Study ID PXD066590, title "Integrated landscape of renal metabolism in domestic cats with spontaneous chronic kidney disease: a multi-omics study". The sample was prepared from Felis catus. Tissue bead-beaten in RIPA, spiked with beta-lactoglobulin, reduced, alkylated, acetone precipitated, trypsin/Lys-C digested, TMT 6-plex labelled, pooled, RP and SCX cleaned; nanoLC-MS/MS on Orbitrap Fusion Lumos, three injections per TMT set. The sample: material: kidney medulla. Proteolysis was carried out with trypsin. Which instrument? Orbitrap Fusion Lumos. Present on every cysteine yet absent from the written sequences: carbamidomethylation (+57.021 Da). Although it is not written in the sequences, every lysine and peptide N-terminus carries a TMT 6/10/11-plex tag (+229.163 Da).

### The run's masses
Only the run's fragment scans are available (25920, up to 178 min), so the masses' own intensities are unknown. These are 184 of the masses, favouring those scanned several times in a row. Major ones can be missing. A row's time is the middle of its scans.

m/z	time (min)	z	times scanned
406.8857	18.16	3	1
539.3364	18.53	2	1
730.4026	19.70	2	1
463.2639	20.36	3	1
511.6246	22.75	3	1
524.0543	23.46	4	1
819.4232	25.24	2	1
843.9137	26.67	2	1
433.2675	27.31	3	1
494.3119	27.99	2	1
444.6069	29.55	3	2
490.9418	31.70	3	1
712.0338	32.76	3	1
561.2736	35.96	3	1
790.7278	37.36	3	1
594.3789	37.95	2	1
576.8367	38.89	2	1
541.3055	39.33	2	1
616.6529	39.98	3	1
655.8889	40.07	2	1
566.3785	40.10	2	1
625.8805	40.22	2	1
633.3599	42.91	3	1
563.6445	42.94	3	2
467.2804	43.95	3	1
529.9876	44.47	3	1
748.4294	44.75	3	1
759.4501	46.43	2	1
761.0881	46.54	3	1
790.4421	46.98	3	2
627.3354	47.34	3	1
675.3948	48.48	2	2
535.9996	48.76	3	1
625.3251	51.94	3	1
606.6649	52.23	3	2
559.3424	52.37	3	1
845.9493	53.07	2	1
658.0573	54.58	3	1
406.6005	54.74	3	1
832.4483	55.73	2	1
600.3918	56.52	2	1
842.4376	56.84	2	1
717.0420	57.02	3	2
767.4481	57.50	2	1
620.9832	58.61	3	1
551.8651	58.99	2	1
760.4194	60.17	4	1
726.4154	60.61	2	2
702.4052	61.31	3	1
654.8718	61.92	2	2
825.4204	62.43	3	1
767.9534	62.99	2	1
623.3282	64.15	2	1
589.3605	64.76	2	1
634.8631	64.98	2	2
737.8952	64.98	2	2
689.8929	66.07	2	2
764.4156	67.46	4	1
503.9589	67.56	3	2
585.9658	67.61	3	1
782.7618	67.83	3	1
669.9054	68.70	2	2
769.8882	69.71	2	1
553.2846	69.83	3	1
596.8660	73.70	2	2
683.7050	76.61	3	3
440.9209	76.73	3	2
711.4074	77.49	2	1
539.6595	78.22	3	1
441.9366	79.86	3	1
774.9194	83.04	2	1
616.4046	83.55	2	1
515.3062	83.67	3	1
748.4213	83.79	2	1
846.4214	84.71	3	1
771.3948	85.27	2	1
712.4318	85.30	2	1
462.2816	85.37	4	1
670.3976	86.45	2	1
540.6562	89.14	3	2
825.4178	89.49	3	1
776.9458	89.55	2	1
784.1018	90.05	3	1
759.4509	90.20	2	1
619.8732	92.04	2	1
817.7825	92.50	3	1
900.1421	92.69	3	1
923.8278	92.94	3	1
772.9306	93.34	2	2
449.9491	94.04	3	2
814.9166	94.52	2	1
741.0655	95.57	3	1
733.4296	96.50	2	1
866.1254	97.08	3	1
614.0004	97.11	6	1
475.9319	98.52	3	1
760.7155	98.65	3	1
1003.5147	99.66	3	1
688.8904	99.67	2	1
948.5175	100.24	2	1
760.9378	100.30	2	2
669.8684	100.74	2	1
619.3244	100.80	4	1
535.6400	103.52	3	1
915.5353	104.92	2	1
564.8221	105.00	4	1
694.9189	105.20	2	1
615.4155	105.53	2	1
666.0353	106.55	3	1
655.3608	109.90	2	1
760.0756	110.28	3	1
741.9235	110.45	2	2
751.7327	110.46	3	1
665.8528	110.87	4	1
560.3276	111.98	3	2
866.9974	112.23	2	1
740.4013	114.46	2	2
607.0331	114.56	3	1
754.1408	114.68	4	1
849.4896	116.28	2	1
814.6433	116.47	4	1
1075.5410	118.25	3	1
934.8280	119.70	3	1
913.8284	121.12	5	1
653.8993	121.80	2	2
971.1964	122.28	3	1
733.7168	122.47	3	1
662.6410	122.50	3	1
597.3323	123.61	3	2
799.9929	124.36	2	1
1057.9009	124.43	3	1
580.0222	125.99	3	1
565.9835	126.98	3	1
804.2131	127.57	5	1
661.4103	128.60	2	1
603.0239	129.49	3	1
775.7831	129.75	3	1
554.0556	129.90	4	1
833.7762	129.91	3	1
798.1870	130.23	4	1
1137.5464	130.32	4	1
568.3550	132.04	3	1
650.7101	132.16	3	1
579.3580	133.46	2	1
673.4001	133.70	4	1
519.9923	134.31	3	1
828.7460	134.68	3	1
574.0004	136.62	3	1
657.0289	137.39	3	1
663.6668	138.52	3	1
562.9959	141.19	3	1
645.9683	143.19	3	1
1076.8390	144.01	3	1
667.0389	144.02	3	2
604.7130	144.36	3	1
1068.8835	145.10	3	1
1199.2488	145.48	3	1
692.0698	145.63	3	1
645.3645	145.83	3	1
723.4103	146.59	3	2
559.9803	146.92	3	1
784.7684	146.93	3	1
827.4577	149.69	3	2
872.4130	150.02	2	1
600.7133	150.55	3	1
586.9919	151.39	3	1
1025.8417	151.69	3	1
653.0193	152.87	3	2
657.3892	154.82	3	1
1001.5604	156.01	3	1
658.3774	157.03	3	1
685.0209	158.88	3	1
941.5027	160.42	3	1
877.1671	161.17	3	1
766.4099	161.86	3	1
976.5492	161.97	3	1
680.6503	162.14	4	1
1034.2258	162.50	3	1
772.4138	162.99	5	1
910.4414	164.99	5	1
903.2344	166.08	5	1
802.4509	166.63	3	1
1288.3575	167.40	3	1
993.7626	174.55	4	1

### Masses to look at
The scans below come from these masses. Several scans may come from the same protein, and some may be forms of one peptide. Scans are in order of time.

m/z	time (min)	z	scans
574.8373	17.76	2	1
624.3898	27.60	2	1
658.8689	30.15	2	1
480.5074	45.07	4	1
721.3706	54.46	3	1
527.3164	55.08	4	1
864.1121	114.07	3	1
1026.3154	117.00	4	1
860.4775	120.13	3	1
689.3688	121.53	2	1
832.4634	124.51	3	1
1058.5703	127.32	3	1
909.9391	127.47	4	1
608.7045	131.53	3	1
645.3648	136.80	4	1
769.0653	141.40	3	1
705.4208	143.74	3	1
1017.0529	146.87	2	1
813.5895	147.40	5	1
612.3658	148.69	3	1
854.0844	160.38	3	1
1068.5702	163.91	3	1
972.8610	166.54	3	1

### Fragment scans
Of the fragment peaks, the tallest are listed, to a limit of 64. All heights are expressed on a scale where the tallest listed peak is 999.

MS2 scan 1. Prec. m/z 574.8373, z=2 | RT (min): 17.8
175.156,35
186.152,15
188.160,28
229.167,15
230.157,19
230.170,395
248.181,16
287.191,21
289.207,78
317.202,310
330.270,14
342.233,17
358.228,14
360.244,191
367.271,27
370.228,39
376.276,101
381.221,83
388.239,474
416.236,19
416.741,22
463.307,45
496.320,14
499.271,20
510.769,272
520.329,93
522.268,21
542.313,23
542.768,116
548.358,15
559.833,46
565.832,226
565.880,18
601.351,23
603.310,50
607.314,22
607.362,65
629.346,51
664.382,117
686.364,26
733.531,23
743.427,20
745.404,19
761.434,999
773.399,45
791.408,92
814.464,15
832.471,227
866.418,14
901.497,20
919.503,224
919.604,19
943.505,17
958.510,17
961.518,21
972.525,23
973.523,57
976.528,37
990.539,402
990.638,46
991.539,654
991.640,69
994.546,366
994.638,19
What it could be:
1. SAPGSGSK (0.99)
Protein: Nucleophosmin (NPM1, A0ABI7YEU4)
Assigned peaks:
mz,ion
376.276,y1
463.307,y2
520.329,y3
607.362,y4
664.382,y5
761.434,y6
381.221,y6 2+
832.471,y7
416.741,y7 2+
317.202,b1
388.239,b2
542.313,b4
629.346,b5
686.364,b6
773.399,b7
743.427,y6-H2O
814.464,y7-H2O
370.228,b2-H2O
289.207,a1
360.244,a2
601.351,a5
745.404,a7
565.832,p-H2O 2+
230.170,intact tag

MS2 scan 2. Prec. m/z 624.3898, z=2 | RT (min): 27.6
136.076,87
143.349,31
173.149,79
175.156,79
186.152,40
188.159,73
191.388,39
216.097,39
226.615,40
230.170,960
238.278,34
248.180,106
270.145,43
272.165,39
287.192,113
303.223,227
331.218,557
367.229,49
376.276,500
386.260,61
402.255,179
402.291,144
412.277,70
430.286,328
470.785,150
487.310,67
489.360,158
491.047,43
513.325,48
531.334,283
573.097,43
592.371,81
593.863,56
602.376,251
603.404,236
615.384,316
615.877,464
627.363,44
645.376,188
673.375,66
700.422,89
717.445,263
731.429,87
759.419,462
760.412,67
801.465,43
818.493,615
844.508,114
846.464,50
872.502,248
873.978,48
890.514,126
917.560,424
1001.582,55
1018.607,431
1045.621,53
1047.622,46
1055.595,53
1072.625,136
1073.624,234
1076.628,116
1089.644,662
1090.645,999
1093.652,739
What it could be:
1. TVTNNLK (0.99)
Protein: Tropomyosin 1 (TPM1, A0ABI7YWB5)
Assigned peaks:
mz,ion
376.276,y1
489.360,y2
603.404,y3
717.445,y4
818.493,y5
917.560,y6
331.218,b1
430.286,b2
531.334,b3
645.376,b4
759.419,b5
872.502,b6
700.422,y4-NH3
801.465,y5-NH3
412.277,b2-H2O
513.325,b3-H2O
627.363,b4-H2O
303.223,a1
402.291,a2
731.429,a5
844.508,a6
615.384,p-H2O 2+
615.877,p-NH3 2+
216.097,int. TN
230.170,intact tag

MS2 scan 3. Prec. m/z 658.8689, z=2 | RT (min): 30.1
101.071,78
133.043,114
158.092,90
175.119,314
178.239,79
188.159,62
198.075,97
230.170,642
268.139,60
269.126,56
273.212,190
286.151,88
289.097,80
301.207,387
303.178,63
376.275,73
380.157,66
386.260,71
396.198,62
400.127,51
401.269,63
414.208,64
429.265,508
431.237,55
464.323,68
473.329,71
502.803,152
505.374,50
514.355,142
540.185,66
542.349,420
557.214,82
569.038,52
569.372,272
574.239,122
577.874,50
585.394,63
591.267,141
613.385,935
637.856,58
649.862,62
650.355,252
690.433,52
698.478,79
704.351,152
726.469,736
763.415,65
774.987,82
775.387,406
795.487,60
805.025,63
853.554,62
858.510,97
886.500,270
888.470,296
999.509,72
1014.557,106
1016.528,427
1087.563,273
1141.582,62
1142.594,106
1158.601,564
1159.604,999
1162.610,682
What it could be:
1. AQLAICQQR (0.99)
Protein: peptidylprolyl isomerase (FKBP4, A0ABI7Z705)
Assigned peaks:
mz,ion
175.119,y1
303.178,y2
431.237,y3
591.267,y4
704.351,y5
775.387,y6
888.470,y7
1016.528,y8
301.207,b1
429.265,b2
542.349,b3
613.385,b4
726.469,b5
886.500,b6
1014.557,b7
158.092,y1-NH3
286.151,y2-NH3
414.208,y3-NH3
574.239,y4-NH3
999.509,y8-NH3
273.212,a1
401.269,a2
514.355,a3
585.394,a4
698.478,a5
858.510,a6
649.862,p-H2O 2+
650.355,p-NH3 2+
289.097,int. CQ
101.071,Q immonium
133.043,C(cam) immonium
230.170,intact tag

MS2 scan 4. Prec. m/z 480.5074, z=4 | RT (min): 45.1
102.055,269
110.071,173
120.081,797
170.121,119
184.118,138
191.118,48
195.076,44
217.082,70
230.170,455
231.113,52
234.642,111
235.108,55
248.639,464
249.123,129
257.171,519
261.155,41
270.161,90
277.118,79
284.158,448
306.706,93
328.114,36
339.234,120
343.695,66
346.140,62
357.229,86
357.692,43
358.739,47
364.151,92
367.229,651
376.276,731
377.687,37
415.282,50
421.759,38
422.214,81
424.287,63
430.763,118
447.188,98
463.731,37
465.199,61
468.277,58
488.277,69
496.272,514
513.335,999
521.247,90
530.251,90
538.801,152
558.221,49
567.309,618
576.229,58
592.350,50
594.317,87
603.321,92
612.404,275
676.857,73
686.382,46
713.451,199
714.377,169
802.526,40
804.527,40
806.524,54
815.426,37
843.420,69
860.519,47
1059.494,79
What it could be:
1. HEAFETDFTVHK (0.99)
Protein: Spectrin alpha, non-erythrocytic 1 (SPTAN1, A0ABI8AFX9)
Assigned peaks:
mz,ion
376.276,y1
513.335,y2
257.171,y2 2+
612.404,y3
306.706,y3 2+
713.451,y4
357.229,y4 2+
860.519,y5
430.763,y5 2+
488.277,y6 2+
538.801,y7 2+
603.321,y8 2+
676.857,y9 2+
367.229,b1
184.118,b1 2+
496.272,b2
248.639,b2 2+
567.309,b3
284.158,b3 2+
714.377,b4
357.692,b4 2+
843.420,b5
422.214,b5 2+
1059.494,b7
530.251,b7 2+
421.759,y5-H2O 2+
594.317,y8-H2O 2+
463.731,b6-H2O 2+
521.247,b7-H2O 2+
339.234,a1
468.277,a2
686.382,a4
815.426,a5
217.082,int. TD
231.113,int. FT-H2O
249.123,int. FT
277.118,int. FE
346.140,int. TDF-H2O
364.151,int. TDF
465.199,int. TDFT
102.055,E immonium
110.071,H immonium
120.081,F immonium
230.170,intact tag

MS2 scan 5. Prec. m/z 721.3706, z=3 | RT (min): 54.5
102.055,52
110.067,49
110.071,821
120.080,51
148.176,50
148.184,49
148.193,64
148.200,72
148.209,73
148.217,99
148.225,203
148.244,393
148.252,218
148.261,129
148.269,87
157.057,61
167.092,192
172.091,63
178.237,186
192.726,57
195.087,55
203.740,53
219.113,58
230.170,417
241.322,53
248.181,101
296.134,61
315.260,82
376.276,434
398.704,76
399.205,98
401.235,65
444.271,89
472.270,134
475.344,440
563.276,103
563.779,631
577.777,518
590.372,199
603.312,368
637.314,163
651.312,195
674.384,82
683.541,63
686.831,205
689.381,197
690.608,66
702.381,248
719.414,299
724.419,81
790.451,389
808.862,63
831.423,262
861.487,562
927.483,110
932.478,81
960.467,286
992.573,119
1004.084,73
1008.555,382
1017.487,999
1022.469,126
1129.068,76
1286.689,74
What it could be:
1. GNAMVEEGHFAAEDVK (0.99)
Protein: Spectrin alpha, non-erythrocytic 1 (SPTAN1, A0ABI8AFX9)
Assigned peaks:
mz,ion
376.276,y1
475.344,y2
590.372,y3
719.414,y4
790.451,y5
861.487,y6
1008.555,y7
401.235,b2
472.270,b3
603.312,b4
702.381,b5
831.423,b6
960.467,b7
1017.487,b8
577.777,b9 2+
651.312,b10 2+
686.831,b11 2+
674.384,a5
932.478,a7
167.092,int. GH-CO
195.087,int. GH
219.113,int. FA
102.055,E immonium
110.071,H immonium
120.080,F immonium
230.170,intact tag

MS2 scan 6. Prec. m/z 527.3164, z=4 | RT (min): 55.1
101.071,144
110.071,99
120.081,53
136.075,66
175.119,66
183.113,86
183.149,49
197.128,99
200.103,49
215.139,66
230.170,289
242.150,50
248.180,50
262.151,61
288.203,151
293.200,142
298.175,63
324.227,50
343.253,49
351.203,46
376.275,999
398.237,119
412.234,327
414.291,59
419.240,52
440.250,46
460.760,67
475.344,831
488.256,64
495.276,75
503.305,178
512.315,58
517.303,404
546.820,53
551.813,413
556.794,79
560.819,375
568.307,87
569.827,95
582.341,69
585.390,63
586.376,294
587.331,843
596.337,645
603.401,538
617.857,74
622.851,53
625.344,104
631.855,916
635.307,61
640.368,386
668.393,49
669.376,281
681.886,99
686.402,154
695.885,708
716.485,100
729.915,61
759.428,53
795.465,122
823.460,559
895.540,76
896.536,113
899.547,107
What it could be:
1. LQQSHPLSAAQIQVK (0.99)
Protein: Spectrin alpha, non-erythrocytic 1 (SPTAN1, A0ABI8AFX9)
Assigned peaks:
mz,ion
376.275,y1
475.344,y2
603.401,y3
716.485,y4
343.253,b1
686.402,b4
823.460,b5
412.234,b5 2+
460.760,b6 2+
517.303,b7 2+
560.819,b8 2+
596.337,b9 2+
631.855,b10 2+
695.885,b11 2+
585.390,y3-H2O
586.376,y3-NH3
582.341,b3-NH3
668.393,b4-H2O
669.376,b4-NH3
551.813,b8-H2O 2+
587.331,b9-H2O 2+
622.851,b10-H2O 2+
795.465,a5
200.103,int. AQ
242.150,int. QI
298.175,int. PLS
440.250,int. PLSAA
568.307,int. PLSAAQ
101.071,Q immonium
110.071,H immonium
230.170,intact tag

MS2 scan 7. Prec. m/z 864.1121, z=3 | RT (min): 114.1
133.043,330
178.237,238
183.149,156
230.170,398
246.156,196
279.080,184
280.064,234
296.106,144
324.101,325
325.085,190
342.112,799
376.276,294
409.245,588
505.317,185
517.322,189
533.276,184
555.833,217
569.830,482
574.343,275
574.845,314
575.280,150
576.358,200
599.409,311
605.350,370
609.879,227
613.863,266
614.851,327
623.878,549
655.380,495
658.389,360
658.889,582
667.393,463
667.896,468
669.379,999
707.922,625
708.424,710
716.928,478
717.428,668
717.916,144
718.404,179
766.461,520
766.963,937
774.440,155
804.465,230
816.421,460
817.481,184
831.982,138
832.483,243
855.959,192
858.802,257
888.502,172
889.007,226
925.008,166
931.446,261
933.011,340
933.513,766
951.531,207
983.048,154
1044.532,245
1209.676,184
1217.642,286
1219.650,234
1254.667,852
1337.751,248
What it could be: unassigned

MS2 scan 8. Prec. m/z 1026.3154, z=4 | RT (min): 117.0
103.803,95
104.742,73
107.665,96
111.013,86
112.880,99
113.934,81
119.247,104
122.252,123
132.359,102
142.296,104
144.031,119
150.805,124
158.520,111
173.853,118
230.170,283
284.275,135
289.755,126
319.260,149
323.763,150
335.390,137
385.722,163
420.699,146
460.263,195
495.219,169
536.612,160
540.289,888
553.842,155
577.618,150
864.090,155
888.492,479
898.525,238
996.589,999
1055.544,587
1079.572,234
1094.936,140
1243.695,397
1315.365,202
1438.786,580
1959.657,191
What it could be:
1. ETPGRPPDPTGAPLPGPAGDPVKPTSLEAPSAPLLSR at M+1 (0.60)
Protein: Patatin like phospholipase domain containing 6 (PNPLA6, A0ABI8AHU4), if the peptide is right
Assigned peaks:
mz,ion
1438.786,y14
898.525,y15 2+
996.589,y17 2+
1243.695,y23 2+
460.263,b2
385.722,b5 2+
1079.572,b8
540.289,b8 2+
1055.544,b20 2+
888.492,b23 3+
495.219,int. PGPAGD
230.170,intact tag

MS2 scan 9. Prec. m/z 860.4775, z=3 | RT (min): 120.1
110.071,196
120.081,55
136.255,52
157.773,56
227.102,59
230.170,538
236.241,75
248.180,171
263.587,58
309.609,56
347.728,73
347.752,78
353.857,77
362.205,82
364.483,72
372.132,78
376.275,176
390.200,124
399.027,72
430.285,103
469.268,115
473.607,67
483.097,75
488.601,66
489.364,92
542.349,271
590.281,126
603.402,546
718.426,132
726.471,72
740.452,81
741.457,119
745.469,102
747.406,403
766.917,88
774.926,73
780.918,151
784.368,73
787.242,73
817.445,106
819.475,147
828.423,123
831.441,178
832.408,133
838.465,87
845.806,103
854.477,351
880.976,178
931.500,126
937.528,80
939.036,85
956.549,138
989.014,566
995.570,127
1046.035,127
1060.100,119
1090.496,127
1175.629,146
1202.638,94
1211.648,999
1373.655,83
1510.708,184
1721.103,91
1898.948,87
Against scan 2, this peptide measures about 1331.65 Da heavier. The peaks in common include that scan's y1, y2 and y3.
What it could be:
1. CAELEEELKTVTN(deam)NLK (0.99)
Protein: Tropomyosin 1 (TPM1, A0ABI7YWB5)
Assigned peaks:
mz,ion
376.275,y1
489.364,y2
603.402,y3
718.426,y4
819.475,y5
745.469,y9 2+
939.036,y12 2+
995.570,y13 2+
1060.100,y14 2+
390.200,b1
590.281,b3
832.408,b5
1090.496,b7
780.918,b9 2+
831.441,b10 2+
880.976,b11 2+
931.500,b12 2+
989.014,b13 2+
1046.035,b14 2+
362.205,a1
854.477,p-H2O 3+
230.170,intact tag

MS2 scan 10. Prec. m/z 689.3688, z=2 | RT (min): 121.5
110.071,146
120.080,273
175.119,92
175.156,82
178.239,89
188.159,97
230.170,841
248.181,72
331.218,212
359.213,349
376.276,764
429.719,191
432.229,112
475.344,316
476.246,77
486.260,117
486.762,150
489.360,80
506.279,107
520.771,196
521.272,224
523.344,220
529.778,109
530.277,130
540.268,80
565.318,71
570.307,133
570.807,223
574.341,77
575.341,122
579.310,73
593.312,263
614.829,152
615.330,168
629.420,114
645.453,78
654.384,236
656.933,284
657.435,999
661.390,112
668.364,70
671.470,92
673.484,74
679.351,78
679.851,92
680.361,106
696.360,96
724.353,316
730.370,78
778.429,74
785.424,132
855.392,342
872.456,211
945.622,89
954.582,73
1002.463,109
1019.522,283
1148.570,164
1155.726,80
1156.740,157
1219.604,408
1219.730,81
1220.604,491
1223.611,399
What it could be:
1. EFSMMFK (0.99)
Protein: Spectrin alpha, non-erythrocytic 1 (SPTAN1, A0ABI8AFX9)
Assigned peaks:
mz,ion
376.276,y1
523.344,y2
654.384,y3
785.424,y4
872.456,y5
1019.522,y6
359.213,b1
506.279,b2
593.312,b3
724.353,b4
855.392,b5
1002.463,b6
331.218,a1
565.318,a3
696.360,a4
680.361,p-H2O 2+
120.080,F immonium
230.170,intact tag

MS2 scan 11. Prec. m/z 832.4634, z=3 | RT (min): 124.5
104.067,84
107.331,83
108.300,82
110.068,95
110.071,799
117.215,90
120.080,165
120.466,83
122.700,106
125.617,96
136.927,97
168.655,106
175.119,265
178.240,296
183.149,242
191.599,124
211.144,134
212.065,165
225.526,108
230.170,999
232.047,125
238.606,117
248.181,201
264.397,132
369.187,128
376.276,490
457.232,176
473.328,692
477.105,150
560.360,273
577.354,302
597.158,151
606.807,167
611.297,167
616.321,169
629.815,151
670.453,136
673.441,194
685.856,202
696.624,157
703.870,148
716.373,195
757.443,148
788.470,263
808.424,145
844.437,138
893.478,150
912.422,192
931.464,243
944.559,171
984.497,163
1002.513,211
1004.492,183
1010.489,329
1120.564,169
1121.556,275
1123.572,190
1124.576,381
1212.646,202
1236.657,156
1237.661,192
What it could be:
1. AAESGAQSAPLPLEGVDISPK (0.99)
Protein: peptidylprolyl isomerase (FKBP4, A0ABI7Z705)
Assigned peaks:
mz,ion
376.276,y1
473.328,y2
560.360,y3
673.441,y4
788.470,y5
944.559,y7
716.373,b6
844.437,b7
931.464,b8
1002.513,b9
1212.646,b11
984.497,b9-H2O
230.170,intact tag
Probably mixed in: SLFWENNHLLVTSYAENAR (3+), giving y1 175.119, b3 577.354, y9 1010.489, b7 1120.564, y10 1123.572, y11 1236.657

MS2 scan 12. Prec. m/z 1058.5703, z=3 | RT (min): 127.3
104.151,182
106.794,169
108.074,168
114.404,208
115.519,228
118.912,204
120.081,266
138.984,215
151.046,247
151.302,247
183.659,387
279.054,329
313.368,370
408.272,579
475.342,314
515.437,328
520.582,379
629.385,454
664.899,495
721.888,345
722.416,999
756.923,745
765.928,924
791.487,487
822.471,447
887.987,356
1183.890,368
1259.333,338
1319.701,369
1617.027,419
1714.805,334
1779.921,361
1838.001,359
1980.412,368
What it could be:
1. LKDLNSQADSLMTSSAFDTSQVK (0.90)
Protein: Spectrin alpha, non-erythrocytic 1 (SPTAN1, A0ABI8AFX9)
Assigned peaks:
mz,ion
475.342,y2
791.487,y5
408.272,b3 2+
629.385,b7 2+
664.899,b8 2+
722.416,b9 2+
765.928,b10 2+
822.471,b11 2+
887.987,b12 2+
756.923,b10-H2O 2+
120.081,F immonium

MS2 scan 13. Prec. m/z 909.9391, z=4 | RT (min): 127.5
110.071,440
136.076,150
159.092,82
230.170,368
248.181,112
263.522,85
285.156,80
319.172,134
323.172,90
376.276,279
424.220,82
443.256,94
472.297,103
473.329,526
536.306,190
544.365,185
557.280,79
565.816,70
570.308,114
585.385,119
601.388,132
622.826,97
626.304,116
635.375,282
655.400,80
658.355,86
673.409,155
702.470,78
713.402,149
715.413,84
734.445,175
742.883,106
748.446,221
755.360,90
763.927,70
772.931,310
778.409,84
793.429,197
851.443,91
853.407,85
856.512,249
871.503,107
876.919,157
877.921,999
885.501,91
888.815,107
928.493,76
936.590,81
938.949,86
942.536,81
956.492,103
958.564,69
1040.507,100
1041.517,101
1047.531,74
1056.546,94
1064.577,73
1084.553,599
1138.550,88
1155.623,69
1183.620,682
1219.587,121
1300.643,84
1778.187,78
What it could be:
1. IEIYHQGSWGTVCDDSWDLSDAHVVCK at M+1 (0.90)
Protein: SRCR domain-containing protein (CD163, A0ABI7XY34)
Assigned peaks:
mz,ion
376.276,y1
536.306,y2
635.375,y3
734.445,y4
871.503,y5
942.536,y6
472.297,b2
585.385,b3
748.446,b4
885.501,b5
443.256,b5 2+
570.308,b8-H2O 2+
110.071,H immonium
136.076,Y immonium
159.092,W immonium
230.170,intact tag

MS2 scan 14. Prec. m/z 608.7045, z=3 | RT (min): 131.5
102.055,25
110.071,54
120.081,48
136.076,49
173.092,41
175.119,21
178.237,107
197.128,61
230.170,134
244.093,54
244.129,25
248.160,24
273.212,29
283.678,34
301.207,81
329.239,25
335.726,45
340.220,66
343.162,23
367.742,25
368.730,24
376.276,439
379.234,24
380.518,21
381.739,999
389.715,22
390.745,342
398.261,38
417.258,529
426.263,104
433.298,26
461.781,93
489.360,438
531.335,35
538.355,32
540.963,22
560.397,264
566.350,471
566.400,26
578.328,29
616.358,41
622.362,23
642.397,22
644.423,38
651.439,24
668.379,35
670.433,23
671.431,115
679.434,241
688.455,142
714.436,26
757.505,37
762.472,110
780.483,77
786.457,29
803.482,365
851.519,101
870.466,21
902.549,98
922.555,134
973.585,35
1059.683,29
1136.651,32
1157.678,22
What it could be:
1. APPAITAAVDQALK (0.99)
Protein: Peroxisomal 2,4-dienoyl-CoA reductase [(3E)-enoyl-CoA-producing] (DECR2, A0ABI7WN30)
Assigned peaks:
mz,ion
376.276,y1
489.360,y2
560.397,y3
688.455,y4
803.482,y5
902.549,y6
973.585,y7
301.207,b1
398.261,b2
566.350,b4
679.434,b5
780.483,b6
851.519,b7
922.555,b8
1136.651,b10
671.431,y4-NH3
786.457,y5-NH3
762.472,b6-H2O
273.212,a1
538.355,a4
651.439,a5
173.092,int. TA
244.093,int. DQ
244.129,int. TAA
343.162,int. VDQ
379.234,int. PPAI
230.170,intact tag

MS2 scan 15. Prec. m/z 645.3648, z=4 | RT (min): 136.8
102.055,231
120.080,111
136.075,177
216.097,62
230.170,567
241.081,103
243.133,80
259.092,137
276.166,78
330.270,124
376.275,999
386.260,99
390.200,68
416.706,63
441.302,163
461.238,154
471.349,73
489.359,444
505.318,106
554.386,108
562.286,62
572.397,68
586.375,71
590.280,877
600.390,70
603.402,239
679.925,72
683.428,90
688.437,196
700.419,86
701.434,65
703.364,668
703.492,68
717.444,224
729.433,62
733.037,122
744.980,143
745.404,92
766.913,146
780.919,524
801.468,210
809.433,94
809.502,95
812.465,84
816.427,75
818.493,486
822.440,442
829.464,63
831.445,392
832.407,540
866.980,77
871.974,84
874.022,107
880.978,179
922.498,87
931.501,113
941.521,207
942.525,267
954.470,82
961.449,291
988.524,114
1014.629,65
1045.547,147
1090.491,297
Against scan 9, the neutral mass is about 0.98 Da lighter. Recurring here: that scan's b7, b9 2+, b10 2+, b11 2+, b12 2+, y1, y2 and y3. Shifted by that mass, divided by the ion's charge: scan 9's b13 2+ to 988.524, b14 2+ to 1045.547, y4 to 717.444, y5 to 818.493, y9 2+ to 744.980.
What it could be:
1. CAELEEELKTVTNNLK (0.99)
Protein: Tropomyosin 1 (TPM1, A0ABI7YWB5)
Assigned peaks:
mz,ion
376.275,y1
489.359,y2
603.402,y3
717.444,y4
818.493,y5
688.437,y8 2+
744.980,y9 2+
809.502,y10 2+
874.022,y11 2+
390.200,b1
461.238,b2
590.280,b3
703.364,b4
832.407,b5
961.449,b6
1090.491,b7
780.919,b9 2+
831.445,b10 2+
880.978,b11 2+
931.501,b12 2+
988.524,b13 2+
1045.547,b14 2+
471.349,y2-H2O
586.375,y3-NH3
700.419,y4-NH3
801.468,y5-NH3
679.925,y8-NH3 2+
822.440,b10-H2O 2+
871.974,b11-H2O 2+
922.498,b12-H2O 2+
562.286,a3
216.097,int. TN
241.081,int. EE-H2O
243.133,int. EL
259.092,int. EE
554.386,int. LKT-H2O
572.397,int. LKT
600.390,int. ELK
701.434,int. ELKT
729.433,int. EELK
102.055,E immonium
230.170,intact tag

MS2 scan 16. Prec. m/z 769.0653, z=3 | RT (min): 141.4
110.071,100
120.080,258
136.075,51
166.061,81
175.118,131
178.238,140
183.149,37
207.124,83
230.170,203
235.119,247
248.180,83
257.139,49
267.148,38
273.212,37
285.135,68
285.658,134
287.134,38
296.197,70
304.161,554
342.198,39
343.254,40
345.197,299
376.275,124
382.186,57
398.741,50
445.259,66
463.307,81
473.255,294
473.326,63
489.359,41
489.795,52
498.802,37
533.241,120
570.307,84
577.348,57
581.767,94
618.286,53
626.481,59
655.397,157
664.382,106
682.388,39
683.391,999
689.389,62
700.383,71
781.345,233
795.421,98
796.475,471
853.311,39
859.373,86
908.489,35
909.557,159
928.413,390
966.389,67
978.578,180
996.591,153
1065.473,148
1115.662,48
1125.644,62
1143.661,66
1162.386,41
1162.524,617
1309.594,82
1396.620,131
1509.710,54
What it could be:
1. N(deam)GAPIILSFPHFYQADER (0.99)
Protein: Scavenger receptor class B member 2 (SCARB2, A0ABI7YPN9)
Assigned peaks:
mz,ion
175.118,y1
304.161,y2
618.286,y5
781.345,y6
928.413,y7
1065.473,y8
533.241,y8 2+
1162.524,y9
581.767,y9 2+
1309.594,y10
1396.620,y11
1509.710,y12
345.197,b1
473.255,b3
570.307,b4
683.391,b5
796.475,b6
909.557,b7
996.591,b8
1143.661,b9
689.389,b11 2+
908.489,b14 2+
287.134,y2-NH3
978.578,b8-H2O
1125.644,b9-H2O
445.259,a3
655.397,a5
1115.662,a9
207.124,int. PH-CO
235.119,int. PH
257.139,int. HF-CO
285.135,int. HF
382.186,int. FPH
110.071,H immonium
120.080,F immonium
136.075,Y immonium
230.170,intact tag

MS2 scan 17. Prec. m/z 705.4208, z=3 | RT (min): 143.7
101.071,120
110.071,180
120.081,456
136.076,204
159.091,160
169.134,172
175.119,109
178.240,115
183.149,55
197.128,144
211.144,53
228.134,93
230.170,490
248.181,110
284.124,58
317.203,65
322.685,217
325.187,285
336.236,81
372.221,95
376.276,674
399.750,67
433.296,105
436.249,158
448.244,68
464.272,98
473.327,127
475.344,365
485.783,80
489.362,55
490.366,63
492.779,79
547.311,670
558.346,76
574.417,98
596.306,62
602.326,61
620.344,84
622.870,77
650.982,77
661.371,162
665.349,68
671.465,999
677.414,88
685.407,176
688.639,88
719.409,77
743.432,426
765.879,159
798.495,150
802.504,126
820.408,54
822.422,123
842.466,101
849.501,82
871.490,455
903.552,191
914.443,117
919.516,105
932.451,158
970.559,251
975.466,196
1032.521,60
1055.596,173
What it could be:
1. SMVPVQVQLTMPVVK (0.99)
Protein: RCC1-like domain-containing protein (RCC1, A0ABI7ZWZ1)
Assigned peaks:
mz,ion
376.276,y1
475.344,y2
574.417,y3
671.465,y4
336.236,y4 2+
802.504,y5
903.552,y6
317.203,b1
448.244,b2
547.311,b3
743.432,b5
871.490,b6
970.559,b7
677.414,y10-H2O 2+
169.134,int. VP-CO
197.128,int. VP
228.134,int. VQ
325.187,int. PVQ
101.071,Q immonium
230.170,intact tag

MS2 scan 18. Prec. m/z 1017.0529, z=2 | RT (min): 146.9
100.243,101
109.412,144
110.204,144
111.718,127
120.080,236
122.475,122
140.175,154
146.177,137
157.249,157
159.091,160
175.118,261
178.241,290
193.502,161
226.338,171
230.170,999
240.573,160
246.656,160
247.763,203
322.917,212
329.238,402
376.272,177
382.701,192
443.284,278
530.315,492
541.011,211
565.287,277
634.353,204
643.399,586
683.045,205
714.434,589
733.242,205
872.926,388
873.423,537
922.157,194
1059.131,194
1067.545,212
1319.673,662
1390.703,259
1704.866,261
What it could be:
1. VNSLAPGLISGTEGFWR (0.90)
Protein: Peroxisomal 2,4-dienoyl-CoA reductase [(3E)-enoyl-CoA-producing] (DECR2, A0ABI7WN30)
Assigned peaks:
mz,ion
175.118,y1
565.287,y4
1319.673,y12
1390.703,y13
1704.866,y16
329.238,b1
443.284,b2
530.315,b3
643.399,b4
714.434,b5
120.080,F immonium
159.091,W immonium
230.170,intact tag

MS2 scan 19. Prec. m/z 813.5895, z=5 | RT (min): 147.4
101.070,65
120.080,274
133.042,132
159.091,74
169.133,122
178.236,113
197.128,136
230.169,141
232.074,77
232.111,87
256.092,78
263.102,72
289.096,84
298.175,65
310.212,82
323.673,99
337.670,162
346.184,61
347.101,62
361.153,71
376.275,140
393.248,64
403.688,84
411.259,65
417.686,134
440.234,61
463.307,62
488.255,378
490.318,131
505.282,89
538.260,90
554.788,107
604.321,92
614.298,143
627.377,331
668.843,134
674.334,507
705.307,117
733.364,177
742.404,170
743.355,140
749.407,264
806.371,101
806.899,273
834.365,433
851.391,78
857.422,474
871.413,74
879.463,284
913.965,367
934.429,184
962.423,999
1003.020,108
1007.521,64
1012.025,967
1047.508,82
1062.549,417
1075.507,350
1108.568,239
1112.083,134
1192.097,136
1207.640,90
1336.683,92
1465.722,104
What it could be:
1. EEWCQIFDGTDACVTPVLTFEEVTQHDHNK (0.99)
Protein: Alpha-methylacyl-CoA racemase (SLC45A2, A0ABI7Y157)
Assigned peaks:
mz,ion
376.275,y1
490.318,y2
627.377,y3
742.404,y4
879.463,y5
440.234,y5 2+
1007.521,y6
1108.568,y7
554.788,y7 2+
1207.640,y8
604.321,y8 2+
1336.683,y9
668.843,y9 2+
1465.722,y10
733.364,y10 2+
806.899,y11 2+
857.422,y12 2+
913.965,y13 2+
1012.025,y15 2+
1062.549,y16 2+
1112.083,y17 2+
1192.097,y18 2+
488.255,b2
674.334,b3
834.365,b4
962.423,b5
1075.507,b6
1003.020,y15-H2O 2+
806.371,a4
934.429,a5
1047.508,a6
169.133,int. PV-CO
197.128,int. PV
232.074,int. AC
263.102,int. FD
289.096,int. CQ
298.175,int. VTP
310.212,int. PVL
347.101,int. DAC
361.153,int. CVT
411.259,int. TPVL
101.070,Q immonium
120.080,F immonium
133.042,C(cam) immonium
159.091,W immonium
230.169,intact tag

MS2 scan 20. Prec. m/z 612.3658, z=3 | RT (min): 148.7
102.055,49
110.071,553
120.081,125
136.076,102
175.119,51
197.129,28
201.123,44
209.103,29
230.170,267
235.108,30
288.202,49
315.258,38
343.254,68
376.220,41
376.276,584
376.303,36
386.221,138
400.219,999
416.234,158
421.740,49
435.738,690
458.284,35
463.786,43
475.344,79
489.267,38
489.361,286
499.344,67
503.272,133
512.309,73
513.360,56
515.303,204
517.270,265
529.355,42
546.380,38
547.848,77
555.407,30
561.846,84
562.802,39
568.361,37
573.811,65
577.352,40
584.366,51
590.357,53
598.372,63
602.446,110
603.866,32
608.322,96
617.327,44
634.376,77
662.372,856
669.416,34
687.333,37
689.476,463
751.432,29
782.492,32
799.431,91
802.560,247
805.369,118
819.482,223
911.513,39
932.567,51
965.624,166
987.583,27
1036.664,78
What it could be:
1. ADVFHAYLSLLK (0.99)
Protein: TATA-binding protein interacting (TIP20) domain-containing protein (CAND1, A0ABI7XIP5)
Assigned peaks:
mz,ion
376.276,y1
489.361,y2
602.446,y3
689.476,y4
802.560,y5
965.624,y6
1036.664,y7
416.234,b2
515.303,b3
662.372,b4
799.431,b5
400.219,b5 2+
435.738,b6 2+
517.270,b7 2+
573.811,b8 2+
617.327,b9 2+
608.322,b9-H2O 2+
634.376,a4
201.123,int. LS
209.103,int. HA
235.108,int. AY
110.071,H immonium
120.081,F immonium
136.076,Y immonium
230.170,intact tag

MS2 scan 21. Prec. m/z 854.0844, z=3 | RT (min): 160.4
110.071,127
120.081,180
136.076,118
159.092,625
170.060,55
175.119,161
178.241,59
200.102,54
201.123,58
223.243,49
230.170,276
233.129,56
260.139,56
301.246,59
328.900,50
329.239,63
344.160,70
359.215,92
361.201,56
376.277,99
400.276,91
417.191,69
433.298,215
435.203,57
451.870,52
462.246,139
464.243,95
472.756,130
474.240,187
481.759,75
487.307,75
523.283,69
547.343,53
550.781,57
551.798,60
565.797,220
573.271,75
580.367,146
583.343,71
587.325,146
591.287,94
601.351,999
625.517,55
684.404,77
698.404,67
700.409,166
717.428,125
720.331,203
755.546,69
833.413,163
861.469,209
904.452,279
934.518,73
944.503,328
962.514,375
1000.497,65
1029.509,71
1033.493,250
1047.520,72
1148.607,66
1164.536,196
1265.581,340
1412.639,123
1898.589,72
What it could be:
1. VASNPYTWFTMEALEETWR (0.99)
Protein: Spectrin alpha, non-erythrocytic 1 (SPTAN1, A0ABI8AFX9)
Assigned peaks:
mz,ion
175.119,y1
361.201,y2
462.246,y3
591.287,y4
720.331,y5
833.413,y6
904.452,y7
1033.493,y8
1164.536,y9
1265.581,y10
1412.639,y11
329.239,b1
400.276,b2
487.307,b3
601.351,b4
698.404,b5
861.469,b6
962.514,b7
583.343,b4-H2O
944.503,b7-H2O
301.246,a1
934.518,a7
417.191,int. TWF-H2O
435.203,int. TWF
120.081,F immonium
136.076,Y immonium
159.092,W immonium
230.170,intact tag

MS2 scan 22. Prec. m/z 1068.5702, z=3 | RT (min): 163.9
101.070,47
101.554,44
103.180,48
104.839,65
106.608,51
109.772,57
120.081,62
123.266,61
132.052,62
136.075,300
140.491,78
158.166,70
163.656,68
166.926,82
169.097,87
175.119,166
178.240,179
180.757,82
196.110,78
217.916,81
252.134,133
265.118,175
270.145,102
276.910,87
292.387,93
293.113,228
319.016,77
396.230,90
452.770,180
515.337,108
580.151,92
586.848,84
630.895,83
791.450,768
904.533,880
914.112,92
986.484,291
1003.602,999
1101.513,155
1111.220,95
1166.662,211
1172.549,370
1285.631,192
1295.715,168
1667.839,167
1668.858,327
What it could be:
1. LTAFELVYEQIPATLIADSTAAAAMAHR (0.90)
Protein: Methylthioribose-1-phosphate isomerase (MRI1, A0ABI8AST3)
Assigned peaks:
mz,ion
175.119,y1
986.484,y10
1101.513,y11
1172.549,y12
1285.631,y13
1667.839,y17
515.337,b3
791.450,b5
904.533,b6
1003.602,b7
1166.662,b8
1295.715,b9
169.097,int. PA
252.134,int. PAT-H2O
265.118,int. YE-CO
270.145,int. PAT
293.113,int. YE
101.070,Q immonium
120.081,F immonium
136.075,Y immonium

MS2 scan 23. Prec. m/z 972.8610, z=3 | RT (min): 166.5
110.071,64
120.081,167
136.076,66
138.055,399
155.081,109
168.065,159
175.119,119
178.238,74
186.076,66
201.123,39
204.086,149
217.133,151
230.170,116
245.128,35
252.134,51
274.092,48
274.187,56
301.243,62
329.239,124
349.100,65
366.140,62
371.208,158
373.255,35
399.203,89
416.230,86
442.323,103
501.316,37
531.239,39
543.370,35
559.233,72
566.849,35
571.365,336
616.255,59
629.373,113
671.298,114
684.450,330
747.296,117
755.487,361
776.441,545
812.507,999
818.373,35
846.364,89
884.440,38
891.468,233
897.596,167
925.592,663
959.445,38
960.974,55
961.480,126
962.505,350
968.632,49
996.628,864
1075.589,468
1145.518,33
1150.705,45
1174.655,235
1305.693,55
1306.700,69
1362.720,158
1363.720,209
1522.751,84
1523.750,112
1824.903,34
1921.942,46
What it could be:
1. VLELAGLAPGPFCGMVLADFGAQVVR (0.99)
Protein: Alpha-methylacyl-CoA racemase (SLC45A2, A0ABI7Y157)
Assigned peaks:
mz,ion
175.119,y1
274.187,y2
373.255,y3
501.316,y4
629.373,y6
776.441,y7
891.468,y8
962.505,y9
1075.589,y10
1174.655,y11
1305.693,y12
1362.720,y13
1522.751,y14
960.974,y18 2+
329.239,b1
442.323,b2
571.365,b3
684.450,b4
755.487,b5
812.507,b6
925.592,b7
996.628,b8
1150.705,b10
301.243,a1
543.370,a3
897.596,a7
968.632,a8
155.081,int. PG
217.133,int. PF-CO
245.128,int. PF
252.134,int. PGP
349.100,int. CGM
399.203,int. PGPF
559.233,int. PGPFC
616.255,int. PGPFCG
120.081,F immonium
230.170,intact tag
1306.700,y12 M+1
1363.720,y13 M+1
1523.750,y14 M+1

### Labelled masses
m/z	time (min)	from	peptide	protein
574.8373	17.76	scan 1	SAPGSGSK	NPM1
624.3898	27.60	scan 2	TVTNNLK	TPM1
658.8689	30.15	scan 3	AQLAICQQR	FKBP4
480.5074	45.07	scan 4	HEAFETDFTVHK	SPTAN1
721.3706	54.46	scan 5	GNAMVEEGHFAAEDVK	SPTAN1
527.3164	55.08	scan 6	LQQSHPLSAAQIQVK	SPTAN1
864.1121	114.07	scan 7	unknown	-
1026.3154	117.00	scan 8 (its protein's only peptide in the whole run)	ETPGRPPDPTGAPLPGPAGDPVKPTSLEAPSAPLLSR at M+1 (uncertain)	PNPLA6, if the peptide is right (rests on one peptide)
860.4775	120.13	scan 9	CAELEEELKTVTN(deam)NLK	TPM1
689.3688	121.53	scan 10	EFSMMFK	SPTAN1
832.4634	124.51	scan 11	AAESGAQSAPLPLEGVDISPK	FKBP4
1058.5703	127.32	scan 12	LKDLNSQADSLMTSSAFDTSQVK	SPTAN1
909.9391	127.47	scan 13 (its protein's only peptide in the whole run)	IEIYHQGSWGTVCDDSWDLSDAHVVCK at M+1	CD163 (rests on one peptide)
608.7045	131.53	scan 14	APPAITAAVDQALK	DECR2
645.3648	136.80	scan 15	CAELEEELKTVTNNLK	TPM1
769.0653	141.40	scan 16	N(deam)GAPIILSFPHFYQADER	SCARB2
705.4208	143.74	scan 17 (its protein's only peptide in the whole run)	SMVPVQVQLTMPVVK	RCC1 (rests on one peptide)
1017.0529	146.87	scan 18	VNSLAPGLISGTEGFWR	DECR2
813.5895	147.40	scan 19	EEWCQIFDGTDACVTPVLTFEEVTQHDHNK	SLC45A2
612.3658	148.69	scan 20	ADVFHAYLSLLK	CAND1
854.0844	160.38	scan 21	VASNPYTWFTMEALEETWR	SPTAN1
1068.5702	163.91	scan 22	LTAFELVYEQIPATLIADSTAAAAMAHR	MRI1
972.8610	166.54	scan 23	VLELAGLAPGPFCGMVLADFGAQVVR	SLC45A2

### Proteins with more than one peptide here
- Scans 2, 9 and 15: 2 peptides of Tropomyosin 1 (TPM1, A0ABI7YWB5). These scans cover residues 232-247 of its 336 residues.
- Scans 3 and 11: 2 peptides of peptidylprolyl isomerase (FKBP4, A0ABI7Z705). These scans cover residues 8-28 and 391-399 of its 464 residues.
- Scans 4, 5, 6, 10, 12 and 21: 6 peptides of Spectrin alpha, non-erythrocytic 1 (SPTAN1, A0ABI8AFX9). These scans cover residues 321-335, 847-862, 1714-1736, 1912-1923, 2162-2180 and 2327-2333 of its 2472 residues.
- Scans 14 and 18: 2 peptides of Peroxisomal 2,4-dienoyl-CoA reductase [(3E)-enoyl-CoA-producing] (DECR2, A0ABI7WN30). These scans cover residues 66-79 and 180-196 of its 269 residues.
- Scans 19 and 23: 2 peptides of Alpha-methylacyl-CoA racemase (SLC45A2, A0ABI7Y157). These scans cover residues 8-33 and 281-310 of its 362 residues.